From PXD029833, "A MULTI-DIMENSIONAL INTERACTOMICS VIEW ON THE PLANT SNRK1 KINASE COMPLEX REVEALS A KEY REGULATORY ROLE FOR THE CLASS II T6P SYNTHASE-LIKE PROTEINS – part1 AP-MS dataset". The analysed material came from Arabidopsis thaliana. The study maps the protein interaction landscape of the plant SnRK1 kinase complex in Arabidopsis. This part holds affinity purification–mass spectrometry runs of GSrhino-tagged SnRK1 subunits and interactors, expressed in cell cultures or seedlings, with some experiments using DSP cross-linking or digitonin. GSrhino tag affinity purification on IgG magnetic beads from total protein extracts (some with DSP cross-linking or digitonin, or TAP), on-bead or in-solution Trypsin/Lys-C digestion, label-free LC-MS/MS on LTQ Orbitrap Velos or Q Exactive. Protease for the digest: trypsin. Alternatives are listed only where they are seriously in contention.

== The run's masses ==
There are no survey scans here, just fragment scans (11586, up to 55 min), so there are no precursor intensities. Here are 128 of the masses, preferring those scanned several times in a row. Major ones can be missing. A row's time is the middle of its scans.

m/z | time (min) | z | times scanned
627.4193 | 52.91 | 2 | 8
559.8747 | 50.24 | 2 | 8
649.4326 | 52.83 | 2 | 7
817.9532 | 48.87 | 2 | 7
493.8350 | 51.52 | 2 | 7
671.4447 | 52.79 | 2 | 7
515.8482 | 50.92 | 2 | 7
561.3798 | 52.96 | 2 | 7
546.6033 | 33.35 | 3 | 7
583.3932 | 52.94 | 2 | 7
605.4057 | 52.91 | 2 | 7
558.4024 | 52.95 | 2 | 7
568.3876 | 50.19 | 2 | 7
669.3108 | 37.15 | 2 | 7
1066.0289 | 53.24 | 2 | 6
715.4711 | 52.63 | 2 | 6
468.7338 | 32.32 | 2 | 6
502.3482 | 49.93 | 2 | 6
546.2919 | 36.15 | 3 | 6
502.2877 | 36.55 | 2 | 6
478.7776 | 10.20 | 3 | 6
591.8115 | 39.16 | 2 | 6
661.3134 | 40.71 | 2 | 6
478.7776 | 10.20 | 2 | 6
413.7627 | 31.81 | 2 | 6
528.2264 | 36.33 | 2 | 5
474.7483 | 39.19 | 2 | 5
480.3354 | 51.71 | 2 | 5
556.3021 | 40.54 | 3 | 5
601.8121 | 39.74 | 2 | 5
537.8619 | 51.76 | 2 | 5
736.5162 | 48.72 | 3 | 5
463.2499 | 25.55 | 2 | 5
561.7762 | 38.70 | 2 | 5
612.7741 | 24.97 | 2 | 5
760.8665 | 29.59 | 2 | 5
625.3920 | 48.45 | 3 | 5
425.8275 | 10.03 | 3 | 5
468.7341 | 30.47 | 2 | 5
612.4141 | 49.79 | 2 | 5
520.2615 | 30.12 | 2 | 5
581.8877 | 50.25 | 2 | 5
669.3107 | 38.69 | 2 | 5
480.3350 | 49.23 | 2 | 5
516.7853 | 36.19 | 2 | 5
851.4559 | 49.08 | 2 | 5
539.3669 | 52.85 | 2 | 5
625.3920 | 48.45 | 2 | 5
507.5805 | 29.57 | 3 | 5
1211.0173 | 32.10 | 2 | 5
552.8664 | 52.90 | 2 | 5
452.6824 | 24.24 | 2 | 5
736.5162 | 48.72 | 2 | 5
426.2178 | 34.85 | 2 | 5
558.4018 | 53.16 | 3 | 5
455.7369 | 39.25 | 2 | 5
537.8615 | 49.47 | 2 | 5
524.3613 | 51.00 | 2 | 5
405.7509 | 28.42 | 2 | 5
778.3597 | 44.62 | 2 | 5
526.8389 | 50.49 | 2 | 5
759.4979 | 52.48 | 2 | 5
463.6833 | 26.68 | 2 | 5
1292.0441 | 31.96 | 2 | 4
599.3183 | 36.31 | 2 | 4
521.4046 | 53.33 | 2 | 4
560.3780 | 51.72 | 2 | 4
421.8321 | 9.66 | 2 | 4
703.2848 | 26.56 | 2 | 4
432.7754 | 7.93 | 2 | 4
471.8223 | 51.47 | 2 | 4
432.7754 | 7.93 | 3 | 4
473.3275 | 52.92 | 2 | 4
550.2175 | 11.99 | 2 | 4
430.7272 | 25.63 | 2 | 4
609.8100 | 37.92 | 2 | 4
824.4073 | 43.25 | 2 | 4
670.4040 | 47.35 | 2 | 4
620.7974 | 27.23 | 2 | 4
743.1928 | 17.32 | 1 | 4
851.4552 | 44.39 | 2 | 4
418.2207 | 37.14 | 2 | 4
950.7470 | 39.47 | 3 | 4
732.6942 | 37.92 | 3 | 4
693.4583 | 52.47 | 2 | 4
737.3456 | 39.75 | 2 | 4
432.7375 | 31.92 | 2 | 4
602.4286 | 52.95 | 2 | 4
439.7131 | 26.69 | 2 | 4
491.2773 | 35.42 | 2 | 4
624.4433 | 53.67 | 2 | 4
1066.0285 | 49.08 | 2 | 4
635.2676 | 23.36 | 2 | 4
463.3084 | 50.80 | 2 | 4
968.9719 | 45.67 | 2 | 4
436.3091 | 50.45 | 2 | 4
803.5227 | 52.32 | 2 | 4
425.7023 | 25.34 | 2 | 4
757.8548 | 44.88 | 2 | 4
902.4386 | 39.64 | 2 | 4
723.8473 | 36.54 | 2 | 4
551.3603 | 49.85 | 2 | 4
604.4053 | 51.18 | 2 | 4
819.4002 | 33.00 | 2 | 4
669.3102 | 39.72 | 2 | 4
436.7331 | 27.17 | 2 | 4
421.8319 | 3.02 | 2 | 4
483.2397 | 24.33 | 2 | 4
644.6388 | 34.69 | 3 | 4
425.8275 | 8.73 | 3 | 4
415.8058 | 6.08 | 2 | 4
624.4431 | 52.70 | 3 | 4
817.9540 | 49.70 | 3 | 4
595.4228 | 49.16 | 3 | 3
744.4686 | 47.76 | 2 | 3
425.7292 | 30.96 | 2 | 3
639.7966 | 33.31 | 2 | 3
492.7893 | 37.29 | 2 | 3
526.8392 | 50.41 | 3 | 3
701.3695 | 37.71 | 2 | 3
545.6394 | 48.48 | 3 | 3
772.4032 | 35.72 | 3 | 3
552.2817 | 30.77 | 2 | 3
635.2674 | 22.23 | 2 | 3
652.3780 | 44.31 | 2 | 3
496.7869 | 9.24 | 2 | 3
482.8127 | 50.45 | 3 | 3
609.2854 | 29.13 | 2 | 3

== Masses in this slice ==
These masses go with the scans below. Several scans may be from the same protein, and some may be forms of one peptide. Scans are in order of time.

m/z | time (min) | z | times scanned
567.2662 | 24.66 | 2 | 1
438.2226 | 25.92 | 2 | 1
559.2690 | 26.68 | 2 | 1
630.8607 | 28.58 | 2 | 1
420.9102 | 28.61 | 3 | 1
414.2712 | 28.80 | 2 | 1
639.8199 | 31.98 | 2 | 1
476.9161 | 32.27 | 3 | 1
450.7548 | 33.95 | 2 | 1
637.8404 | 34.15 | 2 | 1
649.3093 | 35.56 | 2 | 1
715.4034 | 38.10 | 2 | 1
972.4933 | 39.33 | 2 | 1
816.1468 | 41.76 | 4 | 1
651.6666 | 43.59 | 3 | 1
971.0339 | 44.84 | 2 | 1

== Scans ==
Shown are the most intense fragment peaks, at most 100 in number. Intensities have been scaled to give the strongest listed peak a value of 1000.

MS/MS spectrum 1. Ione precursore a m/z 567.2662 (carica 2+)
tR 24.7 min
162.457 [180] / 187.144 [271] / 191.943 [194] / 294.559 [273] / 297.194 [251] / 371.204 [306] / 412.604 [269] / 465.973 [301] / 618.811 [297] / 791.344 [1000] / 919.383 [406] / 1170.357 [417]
Peptide call: LTQGM(ox)SEHSK
Reliability: probable
Fragment matches:
y3 371.20
y7 791.34
y8 919.38
a2 187.14

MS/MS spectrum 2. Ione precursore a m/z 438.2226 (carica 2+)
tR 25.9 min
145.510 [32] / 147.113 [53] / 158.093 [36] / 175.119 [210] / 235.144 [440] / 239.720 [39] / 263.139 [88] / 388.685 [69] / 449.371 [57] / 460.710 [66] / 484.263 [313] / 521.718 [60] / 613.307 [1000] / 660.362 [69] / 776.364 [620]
Peptide call: VYETHAR
Reliability: secure
Fragment matches:
y1 175.12
y4 484.26
y5 613.31
y6 776.36
y6++ 388.69
b2 263.14
y1-NH3 158.09
a2 235.14

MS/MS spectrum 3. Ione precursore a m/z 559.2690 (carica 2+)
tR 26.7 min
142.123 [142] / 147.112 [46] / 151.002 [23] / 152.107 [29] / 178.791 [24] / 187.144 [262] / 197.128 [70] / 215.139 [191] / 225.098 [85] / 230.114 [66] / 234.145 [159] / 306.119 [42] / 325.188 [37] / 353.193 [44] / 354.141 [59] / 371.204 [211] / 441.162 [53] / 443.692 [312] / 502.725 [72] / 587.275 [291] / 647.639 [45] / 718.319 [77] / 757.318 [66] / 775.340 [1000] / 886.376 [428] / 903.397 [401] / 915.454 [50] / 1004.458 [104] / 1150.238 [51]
Against scan 1, the neutral mass is about 15.99 Da lighter. Shared peaks include that scan's y3. Moved by the same mass: that scan's y7 to 775.34, y8 to 903.40.
Peptide call: LTQGMSEHSK
Reliability: secure
Fragment matches:
y1 147.11
y2 234.15
y3 371.20
y5 587.28
y6 718.32
y7 775.34
y8 903.40
y9++ 502.73
b2 215.14
y3-H2O 353.19
y8-NH3 886.38
y8-NH3++ 443.69
b2-H2O 197.13
b3-H2O 325.19
a2 187.14
HS internal 225.10
TQ internal 230.11
SEH internal 354.14

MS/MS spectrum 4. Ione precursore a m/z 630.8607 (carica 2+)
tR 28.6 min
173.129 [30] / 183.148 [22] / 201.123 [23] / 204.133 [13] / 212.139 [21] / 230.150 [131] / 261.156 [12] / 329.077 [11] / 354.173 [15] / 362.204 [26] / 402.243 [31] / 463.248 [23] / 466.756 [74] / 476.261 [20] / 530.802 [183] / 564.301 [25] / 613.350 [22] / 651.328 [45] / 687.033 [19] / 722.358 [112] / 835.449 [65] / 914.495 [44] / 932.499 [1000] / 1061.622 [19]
Peptide call: VTKPLASTTTGGK
Reliability: secure
Fragment matches:
y2 204.13
y3 261.16
y4 362.20
y5 463.25
y6 564.30
y7 651.33
y8 722.36
y9 835.45
y10 932.50
y10++ 466.76
y11++ 530.80
b2 201.12
y10-H2O 914.50
a2 173.13
TK-H2O internal 212.14
TK internal 230.15

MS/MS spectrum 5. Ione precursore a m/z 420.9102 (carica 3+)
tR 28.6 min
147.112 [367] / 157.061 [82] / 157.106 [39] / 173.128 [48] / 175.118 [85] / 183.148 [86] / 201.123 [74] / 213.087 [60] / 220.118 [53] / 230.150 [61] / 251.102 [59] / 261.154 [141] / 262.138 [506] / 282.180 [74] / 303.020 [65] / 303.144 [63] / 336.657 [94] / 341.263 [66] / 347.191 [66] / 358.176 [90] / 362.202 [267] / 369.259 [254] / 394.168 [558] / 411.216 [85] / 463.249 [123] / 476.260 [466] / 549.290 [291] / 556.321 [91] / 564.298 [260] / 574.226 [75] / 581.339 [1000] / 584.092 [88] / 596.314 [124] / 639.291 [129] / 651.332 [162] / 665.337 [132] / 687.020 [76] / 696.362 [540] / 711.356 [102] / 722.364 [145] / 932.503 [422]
Same neutral mass as scan 4, in a different charge state and at about the same time. Shared peaks include that scan's b2, y3, y4, y5, y6, y7, y8 and y10.
Peptide call: VTKPLASTTTGGK
Reliability: secure
Fragment matches:
y1 147.11
y3 261.15
y4 362.20
y5 463.25
y6 564.30
y7 651.33
y8 722.36
y10 932.50
b2 201.12
b12-NH3++ 549.29
a2 173.13
TK internal 230.15
PLA internal 282.18

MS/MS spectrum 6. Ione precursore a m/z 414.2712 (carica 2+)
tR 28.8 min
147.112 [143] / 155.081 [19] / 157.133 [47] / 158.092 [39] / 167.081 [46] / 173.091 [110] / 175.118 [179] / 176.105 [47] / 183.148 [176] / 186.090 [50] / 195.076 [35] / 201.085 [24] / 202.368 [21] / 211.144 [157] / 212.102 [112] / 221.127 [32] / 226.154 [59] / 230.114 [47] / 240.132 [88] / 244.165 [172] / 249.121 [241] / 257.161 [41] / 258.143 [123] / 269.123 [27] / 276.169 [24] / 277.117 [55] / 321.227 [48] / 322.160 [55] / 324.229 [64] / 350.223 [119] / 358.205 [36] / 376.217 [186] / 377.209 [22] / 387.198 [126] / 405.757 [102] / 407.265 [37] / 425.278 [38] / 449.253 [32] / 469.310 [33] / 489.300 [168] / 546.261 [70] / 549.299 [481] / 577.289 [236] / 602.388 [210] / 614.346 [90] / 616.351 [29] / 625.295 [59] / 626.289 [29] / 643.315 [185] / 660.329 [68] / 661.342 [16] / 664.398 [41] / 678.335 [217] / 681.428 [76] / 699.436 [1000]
Peptide call: KPLLTQK
Reliability: probable
Fragment matches:
y1 147.11
y3 376.22
y4 489.30
y5 602.39
y6 699.44
y6++ 350.22
b2 226.15
b6 681.43
y2-H2O 257.16
y2-NH3 258.14
y3-H2O 358.21
b3-H2O 321.23
b6-NH3 664.40
p-NH3++ 405.76
PLL internal 324.23

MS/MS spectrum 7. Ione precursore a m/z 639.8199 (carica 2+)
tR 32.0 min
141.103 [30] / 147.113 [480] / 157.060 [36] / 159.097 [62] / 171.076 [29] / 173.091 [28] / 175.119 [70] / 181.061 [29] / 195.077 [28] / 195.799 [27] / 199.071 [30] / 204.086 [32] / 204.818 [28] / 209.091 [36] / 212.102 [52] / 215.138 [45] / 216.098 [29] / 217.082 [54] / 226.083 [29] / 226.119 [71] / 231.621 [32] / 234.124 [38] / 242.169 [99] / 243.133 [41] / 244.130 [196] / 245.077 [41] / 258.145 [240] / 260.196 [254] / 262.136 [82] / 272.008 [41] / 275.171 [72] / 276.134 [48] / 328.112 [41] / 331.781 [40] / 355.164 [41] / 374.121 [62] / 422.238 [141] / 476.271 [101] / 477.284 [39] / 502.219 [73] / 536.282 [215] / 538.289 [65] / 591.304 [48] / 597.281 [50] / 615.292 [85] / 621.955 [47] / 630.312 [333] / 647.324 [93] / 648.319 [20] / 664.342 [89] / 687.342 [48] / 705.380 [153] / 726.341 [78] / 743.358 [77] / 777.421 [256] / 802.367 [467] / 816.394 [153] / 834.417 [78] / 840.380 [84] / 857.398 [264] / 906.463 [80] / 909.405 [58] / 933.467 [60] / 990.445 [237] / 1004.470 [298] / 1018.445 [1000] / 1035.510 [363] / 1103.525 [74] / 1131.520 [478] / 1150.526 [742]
Peptide call: KDEELQNFQK
Reliability: secure
Fragment matches:
y1 147.11
y2 275.17
y3 422.24
y4 536.28
y5 664.34
y6 777.42
y7 906.46
y8 1035.51
y9 1150.53
b2 244.13
b4 502.22
b5 615.29
b6 743.36
b7 857.40
b8 1004.47
y2-NH3 258.15
y5-NH3 647.32
b2-H2O 226.12
b3-H2O 355.16
b5-H2O 597.28
b6-NH3 726.34
b7-NH3 840.38
EL-CO internal 215.14
DE-CO internal 217.08
EL internal 243.13
DE internal 245.08
FQ internal 276.13
DEE internal 374.12

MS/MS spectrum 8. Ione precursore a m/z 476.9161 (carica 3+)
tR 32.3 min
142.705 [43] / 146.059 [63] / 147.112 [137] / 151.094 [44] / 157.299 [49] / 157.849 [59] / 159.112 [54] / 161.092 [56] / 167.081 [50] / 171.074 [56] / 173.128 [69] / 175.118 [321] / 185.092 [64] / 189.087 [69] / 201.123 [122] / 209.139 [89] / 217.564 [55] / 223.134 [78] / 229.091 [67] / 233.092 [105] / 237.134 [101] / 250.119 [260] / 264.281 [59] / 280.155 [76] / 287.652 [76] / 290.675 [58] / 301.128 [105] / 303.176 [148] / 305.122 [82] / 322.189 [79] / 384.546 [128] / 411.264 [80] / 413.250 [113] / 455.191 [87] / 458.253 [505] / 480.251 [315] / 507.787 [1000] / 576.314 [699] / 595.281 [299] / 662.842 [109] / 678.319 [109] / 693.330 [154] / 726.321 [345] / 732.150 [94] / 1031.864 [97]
Peptide call: NYHVVLEENRR
Reliability: secure
Fragment matches:
y1 175.12
y3++ 223.13
y4++ 287.65
y7++ 458.25
y8++ 507.79
y9++ 576.31
y9+++ 384.55
a2 250.12
HV-CO internal 209.14
HV internal 237.13
YH internal 301.13

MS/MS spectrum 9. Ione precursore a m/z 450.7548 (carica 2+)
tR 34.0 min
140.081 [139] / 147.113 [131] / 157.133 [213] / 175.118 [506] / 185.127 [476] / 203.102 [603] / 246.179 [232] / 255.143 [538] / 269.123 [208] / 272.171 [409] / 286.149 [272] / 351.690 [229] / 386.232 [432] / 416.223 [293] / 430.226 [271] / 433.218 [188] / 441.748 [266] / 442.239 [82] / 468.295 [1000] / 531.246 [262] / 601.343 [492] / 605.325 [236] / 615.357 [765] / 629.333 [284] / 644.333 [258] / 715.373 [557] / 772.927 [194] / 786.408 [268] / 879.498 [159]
Peptide call: ERFPVPR
Reliability: secure
Fragment matches:
y1 175.12
y2 272.17
y4 468.30
y5 615.36
y6++ 386.23
b2 286.15
b3 433.22
b5 629.33
y2-NH3 255.14
b2-NH3 269.12
a5 601.34
p-H2O++ 441.75
p-NH3++ 442.24

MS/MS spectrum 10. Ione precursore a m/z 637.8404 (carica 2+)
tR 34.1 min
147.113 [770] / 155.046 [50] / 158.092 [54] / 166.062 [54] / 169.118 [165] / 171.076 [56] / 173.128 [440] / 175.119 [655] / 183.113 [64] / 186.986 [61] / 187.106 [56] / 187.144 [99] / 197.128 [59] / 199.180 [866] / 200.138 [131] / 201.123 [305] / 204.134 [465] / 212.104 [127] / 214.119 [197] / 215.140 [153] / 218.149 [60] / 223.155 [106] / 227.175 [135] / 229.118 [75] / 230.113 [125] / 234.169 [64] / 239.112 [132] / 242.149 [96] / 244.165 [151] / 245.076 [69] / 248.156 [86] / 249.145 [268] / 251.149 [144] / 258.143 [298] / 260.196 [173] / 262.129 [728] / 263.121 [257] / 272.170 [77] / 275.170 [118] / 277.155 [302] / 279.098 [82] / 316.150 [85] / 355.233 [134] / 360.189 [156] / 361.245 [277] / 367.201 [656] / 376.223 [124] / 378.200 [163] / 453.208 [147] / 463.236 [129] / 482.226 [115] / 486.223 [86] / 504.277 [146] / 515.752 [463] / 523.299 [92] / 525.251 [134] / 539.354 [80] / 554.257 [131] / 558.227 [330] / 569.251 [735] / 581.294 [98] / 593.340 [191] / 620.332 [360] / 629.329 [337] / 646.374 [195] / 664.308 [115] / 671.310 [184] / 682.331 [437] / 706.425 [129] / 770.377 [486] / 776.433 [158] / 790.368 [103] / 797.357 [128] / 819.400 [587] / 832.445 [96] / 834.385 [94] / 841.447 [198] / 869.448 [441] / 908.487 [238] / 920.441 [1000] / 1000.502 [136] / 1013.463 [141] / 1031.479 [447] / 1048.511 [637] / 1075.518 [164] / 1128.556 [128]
Peptide call: LIQTHISDYGK
Reliability: secure
Fragment matches:
y1 147.11
y2 204.13
y3 367.20
y4 482.23
y5 569.25
y6 682.33
y7 819.40
y8 920.44
y9 1048.51
y10++ 581.29
b2 227.18
b3 355.23
b5 593.34
b6 706.43
b8 908.49
b10 1128.56
y2-NH3 187.11
y9-NH3 1031.48
y9-H2O++ 515.75
b7-NH3 776.43
a2 199.18
p-NH3++ 629.33
IS-CO internal 173.13
IS-H2O internal 183.11
IS internal 201.12
QT-H2O internal 212.10
HI-CO internal 223.16
QT internal 230.11
TH internal 239.11
IQ internal 242.15
HI internal 251.15
DY internal 279.10
ISD internal 316.15
HISD internal 453.21

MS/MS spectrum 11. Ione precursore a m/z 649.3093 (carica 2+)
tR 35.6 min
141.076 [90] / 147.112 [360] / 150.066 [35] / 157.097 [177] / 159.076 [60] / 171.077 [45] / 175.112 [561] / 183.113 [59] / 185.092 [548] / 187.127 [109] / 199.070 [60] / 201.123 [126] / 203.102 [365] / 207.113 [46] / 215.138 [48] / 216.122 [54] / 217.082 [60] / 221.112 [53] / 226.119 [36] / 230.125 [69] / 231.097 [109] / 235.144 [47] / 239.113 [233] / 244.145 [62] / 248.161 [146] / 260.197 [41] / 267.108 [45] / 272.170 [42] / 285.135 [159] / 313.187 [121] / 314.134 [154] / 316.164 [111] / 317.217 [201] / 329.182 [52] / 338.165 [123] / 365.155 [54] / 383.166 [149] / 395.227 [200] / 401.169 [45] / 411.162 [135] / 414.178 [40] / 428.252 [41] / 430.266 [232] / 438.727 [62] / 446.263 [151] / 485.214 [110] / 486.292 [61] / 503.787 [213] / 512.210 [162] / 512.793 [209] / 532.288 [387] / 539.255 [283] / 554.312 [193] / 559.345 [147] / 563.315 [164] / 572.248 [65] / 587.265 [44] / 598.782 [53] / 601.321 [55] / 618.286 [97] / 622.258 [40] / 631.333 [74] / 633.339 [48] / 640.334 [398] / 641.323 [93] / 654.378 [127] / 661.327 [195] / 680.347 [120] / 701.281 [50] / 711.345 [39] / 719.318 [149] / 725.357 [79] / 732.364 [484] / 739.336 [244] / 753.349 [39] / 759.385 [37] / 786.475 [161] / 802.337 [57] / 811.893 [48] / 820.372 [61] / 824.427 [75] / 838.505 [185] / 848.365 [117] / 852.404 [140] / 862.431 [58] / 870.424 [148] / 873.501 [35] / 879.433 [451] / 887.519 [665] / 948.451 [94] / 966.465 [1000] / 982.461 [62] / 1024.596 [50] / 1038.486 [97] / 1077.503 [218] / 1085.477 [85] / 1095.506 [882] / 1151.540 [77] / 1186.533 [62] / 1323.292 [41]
Peptide call: TTESFAEHFTK
Reliability: secure
Fragment matches:
y1 147.11
y2 248.16
y3 395.23
y4 532.29
y5 661.33
y6 732.36
y7 879.43
y8 966.47
y9 1095.51
y10++ 598.78
b2 203.10
y8-H2O 948.45
y9-H2O 1077.50
y9-H2O++ 539.26
b2-H2O 185.09
b3-H2O 314.13
b4-H2O 401.17
EHF internal 414.18
FAEH internal 485.21

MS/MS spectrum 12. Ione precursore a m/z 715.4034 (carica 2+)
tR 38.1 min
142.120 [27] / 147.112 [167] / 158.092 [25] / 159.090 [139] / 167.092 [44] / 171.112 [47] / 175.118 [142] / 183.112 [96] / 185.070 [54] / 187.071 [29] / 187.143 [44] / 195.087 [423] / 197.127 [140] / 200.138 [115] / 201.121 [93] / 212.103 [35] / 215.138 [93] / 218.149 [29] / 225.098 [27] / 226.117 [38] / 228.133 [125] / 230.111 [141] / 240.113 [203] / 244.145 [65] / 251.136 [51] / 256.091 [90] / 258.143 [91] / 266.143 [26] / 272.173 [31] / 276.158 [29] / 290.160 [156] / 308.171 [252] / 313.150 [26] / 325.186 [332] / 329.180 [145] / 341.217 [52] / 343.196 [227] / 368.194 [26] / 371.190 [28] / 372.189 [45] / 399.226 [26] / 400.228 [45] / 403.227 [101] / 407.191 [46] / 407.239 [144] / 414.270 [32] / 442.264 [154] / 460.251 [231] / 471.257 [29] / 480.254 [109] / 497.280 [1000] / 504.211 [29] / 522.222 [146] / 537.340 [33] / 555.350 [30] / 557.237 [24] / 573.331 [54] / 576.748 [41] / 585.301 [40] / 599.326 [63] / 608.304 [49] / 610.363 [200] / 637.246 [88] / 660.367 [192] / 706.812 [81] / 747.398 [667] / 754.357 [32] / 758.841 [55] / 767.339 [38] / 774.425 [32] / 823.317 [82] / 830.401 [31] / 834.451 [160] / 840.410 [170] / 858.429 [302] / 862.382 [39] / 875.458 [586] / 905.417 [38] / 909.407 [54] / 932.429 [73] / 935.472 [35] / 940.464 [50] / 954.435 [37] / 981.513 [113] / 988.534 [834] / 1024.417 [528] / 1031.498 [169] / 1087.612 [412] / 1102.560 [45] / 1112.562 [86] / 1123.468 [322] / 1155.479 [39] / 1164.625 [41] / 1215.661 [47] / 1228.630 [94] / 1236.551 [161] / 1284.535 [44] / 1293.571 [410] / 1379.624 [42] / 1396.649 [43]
Peptide call: LTQVLQSSLGGQAK
Reliability: secure
Fragment matches:
y1 147.11
y2 218.15
y4 403.23
y5 460.25
y6 573.33
y7 660.37
y8 747.40
y9 875.46
y10 988.53
y11 1087.61
y12 1215.66
b2 215.14
b3 343.20
b4 442.26
b5 555.35
y2-H2O 200.14
y2-NH3 201.12
y3-NH3 329.18
y9-NH3 858.43
y12-H2O++ 599.33
b2-H2O 197.13
b3-H2O 325.19
b5-H2O 537.34
a2 187.14
a4 414.27
LGG internal 228.13
SLG internal 258.14
QVL internal 341.22

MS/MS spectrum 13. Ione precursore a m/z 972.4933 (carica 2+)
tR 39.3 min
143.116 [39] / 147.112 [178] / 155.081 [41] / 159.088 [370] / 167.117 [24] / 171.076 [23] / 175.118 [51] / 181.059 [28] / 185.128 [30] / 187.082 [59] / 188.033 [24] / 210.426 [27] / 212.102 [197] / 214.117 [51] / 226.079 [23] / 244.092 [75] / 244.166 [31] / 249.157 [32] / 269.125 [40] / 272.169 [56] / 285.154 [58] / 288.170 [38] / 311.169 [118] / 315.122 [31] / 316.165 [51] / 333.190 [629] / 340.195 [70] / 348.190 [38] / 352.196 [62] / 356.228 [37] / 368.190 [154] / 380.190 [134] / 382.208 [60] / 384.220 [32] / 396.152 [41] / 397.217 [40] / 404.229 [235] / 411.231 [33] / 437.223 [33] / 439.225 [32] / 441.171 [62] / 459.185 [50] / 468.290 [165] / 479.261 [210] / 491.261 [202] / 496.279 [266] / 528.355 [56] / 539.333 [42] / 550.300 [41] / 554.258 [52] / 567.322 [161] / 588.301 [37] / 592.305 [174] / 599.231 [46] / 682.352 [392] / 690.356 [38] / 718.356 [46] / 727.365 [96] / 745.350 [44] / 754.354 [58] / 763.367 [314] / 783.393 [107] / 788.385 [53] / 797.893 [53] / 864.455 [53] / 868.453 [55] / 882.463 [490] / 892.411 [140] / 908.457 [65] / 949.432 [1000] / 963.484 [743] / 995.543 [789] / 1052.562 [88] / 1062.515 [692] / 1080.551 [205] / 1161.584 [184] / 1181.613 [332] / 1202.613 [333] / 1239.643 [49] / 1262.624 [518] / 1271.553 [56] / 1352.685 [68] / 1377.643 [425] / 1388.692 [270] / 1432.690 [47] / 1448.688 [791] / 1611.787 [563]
Peptide call: KGPNVADTVIGEGNTSAWK
Reliability: secure
Fragment matches:
y1 147.11
y2 333.19
y3 404.23
y4 491.26
y5 592.31
y7 763.37
y8 892.41
y9 949.43
y10 1062.52
y11 1161.58
y12 1262.62
y13 1377.64
y14 1448.69
b4 397.22
b5 496.28
b6 567.32
b7 682.35
b8 783.39
b9 882.46
b10 995.54
b11 1052.56
b12 1181.61
b14 1352.69
b15++ 727.37
b17 1611.79
y2-NH3 316.17
y7-H2O 745.35
b4-NH3 380.19
b5-NH3 479.26
b6-NH3 550.30
b9-H2O 864.46
b15-H2O++ 718.36
b17-NH3++ 797.89
a5 468.29
p-H2O++ 963.48
GP internal 155.08
PN internal 212.10
NV internal 214.12
GEG internal 244.09
GPN internal 269.13
NVA internal 285.15
PNV internal 311.17
GPNV internal 368.19
PNVA internal 382.21
Imm-W 159.09

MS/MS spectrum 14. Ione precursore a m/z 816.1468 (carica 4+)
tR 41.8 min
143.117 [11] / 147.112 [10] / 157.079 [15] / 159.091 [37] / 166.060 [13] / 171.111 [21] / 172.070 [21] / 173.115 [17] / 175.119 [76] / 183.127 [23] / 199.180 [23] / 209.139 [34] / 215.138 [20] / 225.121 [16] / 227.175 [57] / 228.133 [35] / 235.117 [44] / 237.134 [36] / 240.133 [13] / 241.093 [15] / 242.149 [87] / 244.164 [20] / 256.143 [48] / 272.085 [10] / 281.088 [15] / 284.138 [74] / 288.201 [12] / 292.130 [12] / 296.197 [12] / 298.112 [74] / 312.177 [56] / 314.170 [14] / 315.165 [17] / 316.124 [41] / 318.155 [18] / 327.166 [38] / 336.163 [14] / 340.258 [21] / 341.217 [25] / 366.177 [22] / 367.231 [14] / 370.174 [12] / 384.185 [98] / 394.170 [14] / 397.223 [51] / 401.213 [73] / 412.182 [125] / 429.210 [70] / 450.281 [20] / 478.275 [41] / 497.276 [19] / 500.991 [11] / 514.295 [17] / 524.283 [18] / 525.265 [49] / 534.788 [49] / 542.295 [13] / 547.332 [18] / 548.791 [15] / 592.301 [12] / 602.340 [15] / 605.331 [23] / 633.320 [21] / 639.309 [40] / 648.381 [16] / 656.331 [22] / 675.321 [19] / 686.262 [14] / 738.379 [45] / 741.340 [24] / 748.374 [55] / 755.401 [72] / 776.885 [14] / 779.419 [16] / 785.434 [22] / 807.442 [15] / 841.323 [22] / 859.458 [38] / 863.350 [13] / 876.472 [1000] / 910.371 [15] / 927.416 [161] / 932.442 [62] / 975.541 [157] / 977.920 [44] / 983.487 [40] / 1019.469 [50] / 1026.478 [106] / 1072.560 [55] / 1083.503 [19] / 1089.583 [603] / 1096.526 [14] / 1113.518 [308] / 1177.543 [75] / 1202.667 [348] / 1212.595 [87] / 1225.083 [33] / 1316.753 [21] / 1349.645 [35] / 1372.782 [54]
Peptide call: IQVHPTHPWLVTADDSDHVSVWNWEHR
Reliability: secure
Fragment matches:
y1 175.12
y2 312.18
y5 741.34
y6 927.42
y7 1026.48
y8 1113.52
y9 1212.60
y10 1349.65
y10++ 675.32
y18++ 1083.50
y20++ 1225.08
b2 242.15
b3 341.22
b4 478.28
b9++ 548.79
b10++ 605.33
b2-NH3 225.12
a4 450.28
HPT-H2O internal 318.16
HPT internal 336.16
PWL internal 397.22
Imm-W 159.09

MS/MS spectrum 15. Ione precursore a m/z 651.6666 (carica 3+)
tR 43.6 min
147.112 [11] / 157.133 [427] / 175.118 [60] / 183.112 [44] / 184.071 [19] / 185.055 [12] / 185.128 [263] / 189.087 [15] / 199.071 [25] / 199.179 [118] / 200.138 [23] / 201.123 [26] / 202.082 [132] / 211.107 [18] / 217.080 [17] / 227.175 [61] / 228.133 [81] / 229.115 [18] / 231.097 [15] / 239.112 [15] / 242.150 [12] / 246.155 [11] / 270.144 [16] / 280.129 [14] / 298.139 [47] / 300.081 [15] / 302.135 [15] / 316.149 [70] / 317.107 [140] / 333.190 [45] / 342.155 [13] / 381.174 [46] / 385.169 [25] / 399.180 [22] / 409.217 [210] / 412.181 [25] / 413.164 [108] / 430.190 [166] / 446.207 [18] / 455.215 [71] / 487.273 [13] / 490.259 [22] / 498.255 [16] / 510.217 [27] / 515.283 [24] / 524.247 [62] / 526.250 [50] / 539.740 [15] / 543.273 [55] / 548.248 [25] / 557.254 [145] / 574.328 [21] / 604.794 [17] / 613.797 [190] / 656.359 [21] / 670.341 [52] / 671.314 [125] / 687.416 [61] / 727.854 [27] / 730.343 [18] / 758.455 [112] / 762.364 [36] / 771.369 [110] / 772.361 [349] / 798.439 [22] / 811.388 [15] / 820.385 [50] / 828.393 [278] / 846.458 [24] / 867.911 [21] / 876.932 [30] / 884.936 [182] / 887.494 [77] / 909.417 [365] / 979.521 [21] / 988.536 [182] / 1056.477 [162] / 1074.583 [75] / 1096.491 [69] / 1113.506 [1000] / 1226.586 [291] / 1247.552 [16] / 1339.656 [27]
Peptide call: ALLNSDLIGFHTFDYAR
Reliability: secure
Fragment matches:
y1 175.12
y2 246.16
y3 409.22
y4 524.25
y5 671.31
y6 772.36
y7 909.42
y7++ 455.22
y8 1056.48
y9 1113.51
y9++ 557.25
y10 1226.59
y10++ 613.80
y11 1339.66
y11++ 670.34
y12++ 727.85
y13++ 771.37
y14++ 828.39
y15++ 884.94
b2 185.13
y7-H2O++ 446.21
y9-NH3 1096.49
y9-H2O++ 548.25
y10-H2O++ 604.79
y13-H2O++ 762.36
a2 157.13
NS-H2O internal 184.07
LL-CO internal 199.18
LN-CO internal 200.14
DL-CO internal 201.12
NS internal 202.08
LL internal 227.18
LN internal 228.13
DL internal 229.12
HT internal 239.11
SDL-H2O internal 298.14
SDL internal 316.15
NSD internal 317.11
GFH internal 342.16
LNSD internal 430.19

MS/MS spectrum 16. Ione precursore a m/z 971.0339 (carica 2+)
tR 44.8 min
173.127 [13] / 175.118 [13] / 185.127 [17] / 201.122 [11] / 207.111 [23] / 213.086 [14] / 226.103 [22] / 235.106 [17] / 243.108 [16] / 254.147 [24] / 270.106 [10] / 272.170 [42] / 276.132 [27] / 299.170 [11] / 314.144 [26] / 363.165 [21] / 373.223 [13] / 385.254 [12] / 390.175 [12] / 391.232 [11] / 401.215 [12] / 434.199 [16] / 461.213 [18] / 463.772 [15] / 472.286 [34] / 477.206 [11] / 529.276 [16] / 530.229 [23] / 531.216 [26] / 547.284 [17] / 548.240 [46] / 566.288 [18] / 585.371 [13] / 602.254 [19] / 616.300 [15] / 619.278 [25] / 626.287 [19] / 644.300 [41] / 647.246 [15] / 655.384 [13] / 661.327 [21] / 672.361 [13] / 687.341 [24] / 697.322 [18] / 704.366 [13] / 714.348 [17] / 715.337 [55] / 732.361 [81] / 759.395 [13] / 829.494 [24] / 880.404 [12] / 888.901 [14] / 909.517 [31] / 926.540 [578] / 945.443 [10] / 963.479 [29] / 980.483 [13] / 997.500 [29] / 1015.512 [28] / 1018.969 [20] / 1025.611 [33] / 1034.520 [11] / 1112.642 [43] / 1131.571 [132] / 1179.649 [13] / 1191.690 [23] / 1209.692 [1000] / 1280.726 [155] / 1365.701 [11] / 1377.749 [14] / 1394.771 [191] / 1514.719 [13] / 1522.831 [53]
Peptide call: LASFQNAPSVPPFLSLPR
Reliability: secure
Fragment matches:
y1 175.12
y2 272.17
y3 385.25
y4 472.29
y5 585.37
y7 829.49
y8 926.54
y9 1025.61
y10 1112.64
y11 1209.69
y12 1280.73
y13 1394.77
y14 1522.83
b2 185.13
b5 547.28
b6 661.33
b7 732.36
b10 1015.51
y8-NH3 909.52
y11-H2O 1191.69
y13-NH3 1377.75
b3-H2O 254.15
b4-H2O 401.22
b5-H2O 529.28
b6-NH3 644.30
b7-H2O 714.35
b7-NH3 715.34
b10-H2O 997.50
a7 704.37
LS-CO internal 173.13
LS internal 201.12
SF-CO internal 207.11
SF internal 235.11
QN internal 243.11
FQ internal 276.13
QNA internal 314.14
SFQ internal 363.17
FQN internal 390.18
ASFQ internal 434.20
FQNA internal 461.21
SFQN internal 477.21
Likely interfering peptide: HDEHQPFVSGNGGVVNTIFITGPDMVPAGFSPETLGR (4+), giving b5 647.25, y6 672.36, y7 759.40, y9 963.48, y10 1034.52, y11 1131.57

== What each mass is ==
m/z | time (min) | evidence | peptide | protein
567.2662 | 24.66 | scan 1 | LTQGM(ox)SEHSK | hypothetical protein (A0A7G2DTN6)
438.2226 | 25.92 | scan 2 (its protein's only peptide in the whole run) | VYETHAR | SAC3A (rests on one peptide)
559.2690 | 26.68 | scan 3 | LTQGMSEHSK | hypothetical protein (A0A7G2DTN6)
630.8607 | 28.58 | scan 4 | VTKPLASTTTGGK | hypothetical protein (A0A7G2DTN6)
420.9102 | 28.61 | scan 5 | VTKPLASTTTGGK | hypothetical protein (A0A7G2DTN6)
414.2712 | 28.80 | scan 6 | KPLLTQK | TWD40-2
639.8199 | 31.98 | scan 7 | KDEELQNFQK | KIN14J
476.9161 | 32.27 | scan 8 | NYHVVLEENRR | KIN14J
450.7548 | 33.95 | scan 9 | ERFPVPR | SEC23F (or a close relative)
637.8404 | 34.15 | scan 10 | LIQTHISDYGK | PRP19A
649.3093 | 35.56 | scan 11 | TTESFAEHFTK | W2 domain-containing protein (A0A5S9WSD8)
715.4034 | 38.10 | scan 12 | LTQVLQSSLGGQAK | KIN14J
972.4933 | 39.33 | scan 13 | KGPNVADTVIGEGNTSAWK | SEC23F
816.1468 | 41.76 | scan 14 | IQVHPTHPWLVTADDSDHVSVWNWEHR | TWD40-2
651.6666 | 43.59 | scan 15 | ALLNSDLIGFHTFDYAR | TPS7 (or a close relative)
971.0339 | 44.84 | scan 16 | LASFQNAPSVPPFLSLPR | TWD40-2

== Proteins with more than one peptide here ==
- Scans 1, 3, 4 and 5: 2 peptides of hypothetical protein (AT9943_LOCUS2421, A0A7G2DTN6). These scans cover residues 407-416 and 477-489 of its 576 residues.
- Scans 6, 14 and 16: 3 peptides of Transducin/WD40 repeat-like superfamily protein (TWD40-2, F4KIH8). These scans cover residues 17-43, 810-827 and 1192-1198 of its 1377 residues.
- Scans 7, 8 and 12: 3 peptides of Kinesin-like protein KIN-14J (KIN14J, B3H6Z8). These scans cover residues 451-461, 757-770 and 831-840 of its 1071 residues.
- Scans 9 and 13: 2 peptides of Protein transport protein SEC23 F (SEC23F, Q8VXX0). These scans cover residues 438-456 and 708-714 of its 772 residues. 1 of the peptides could also come from a close relative.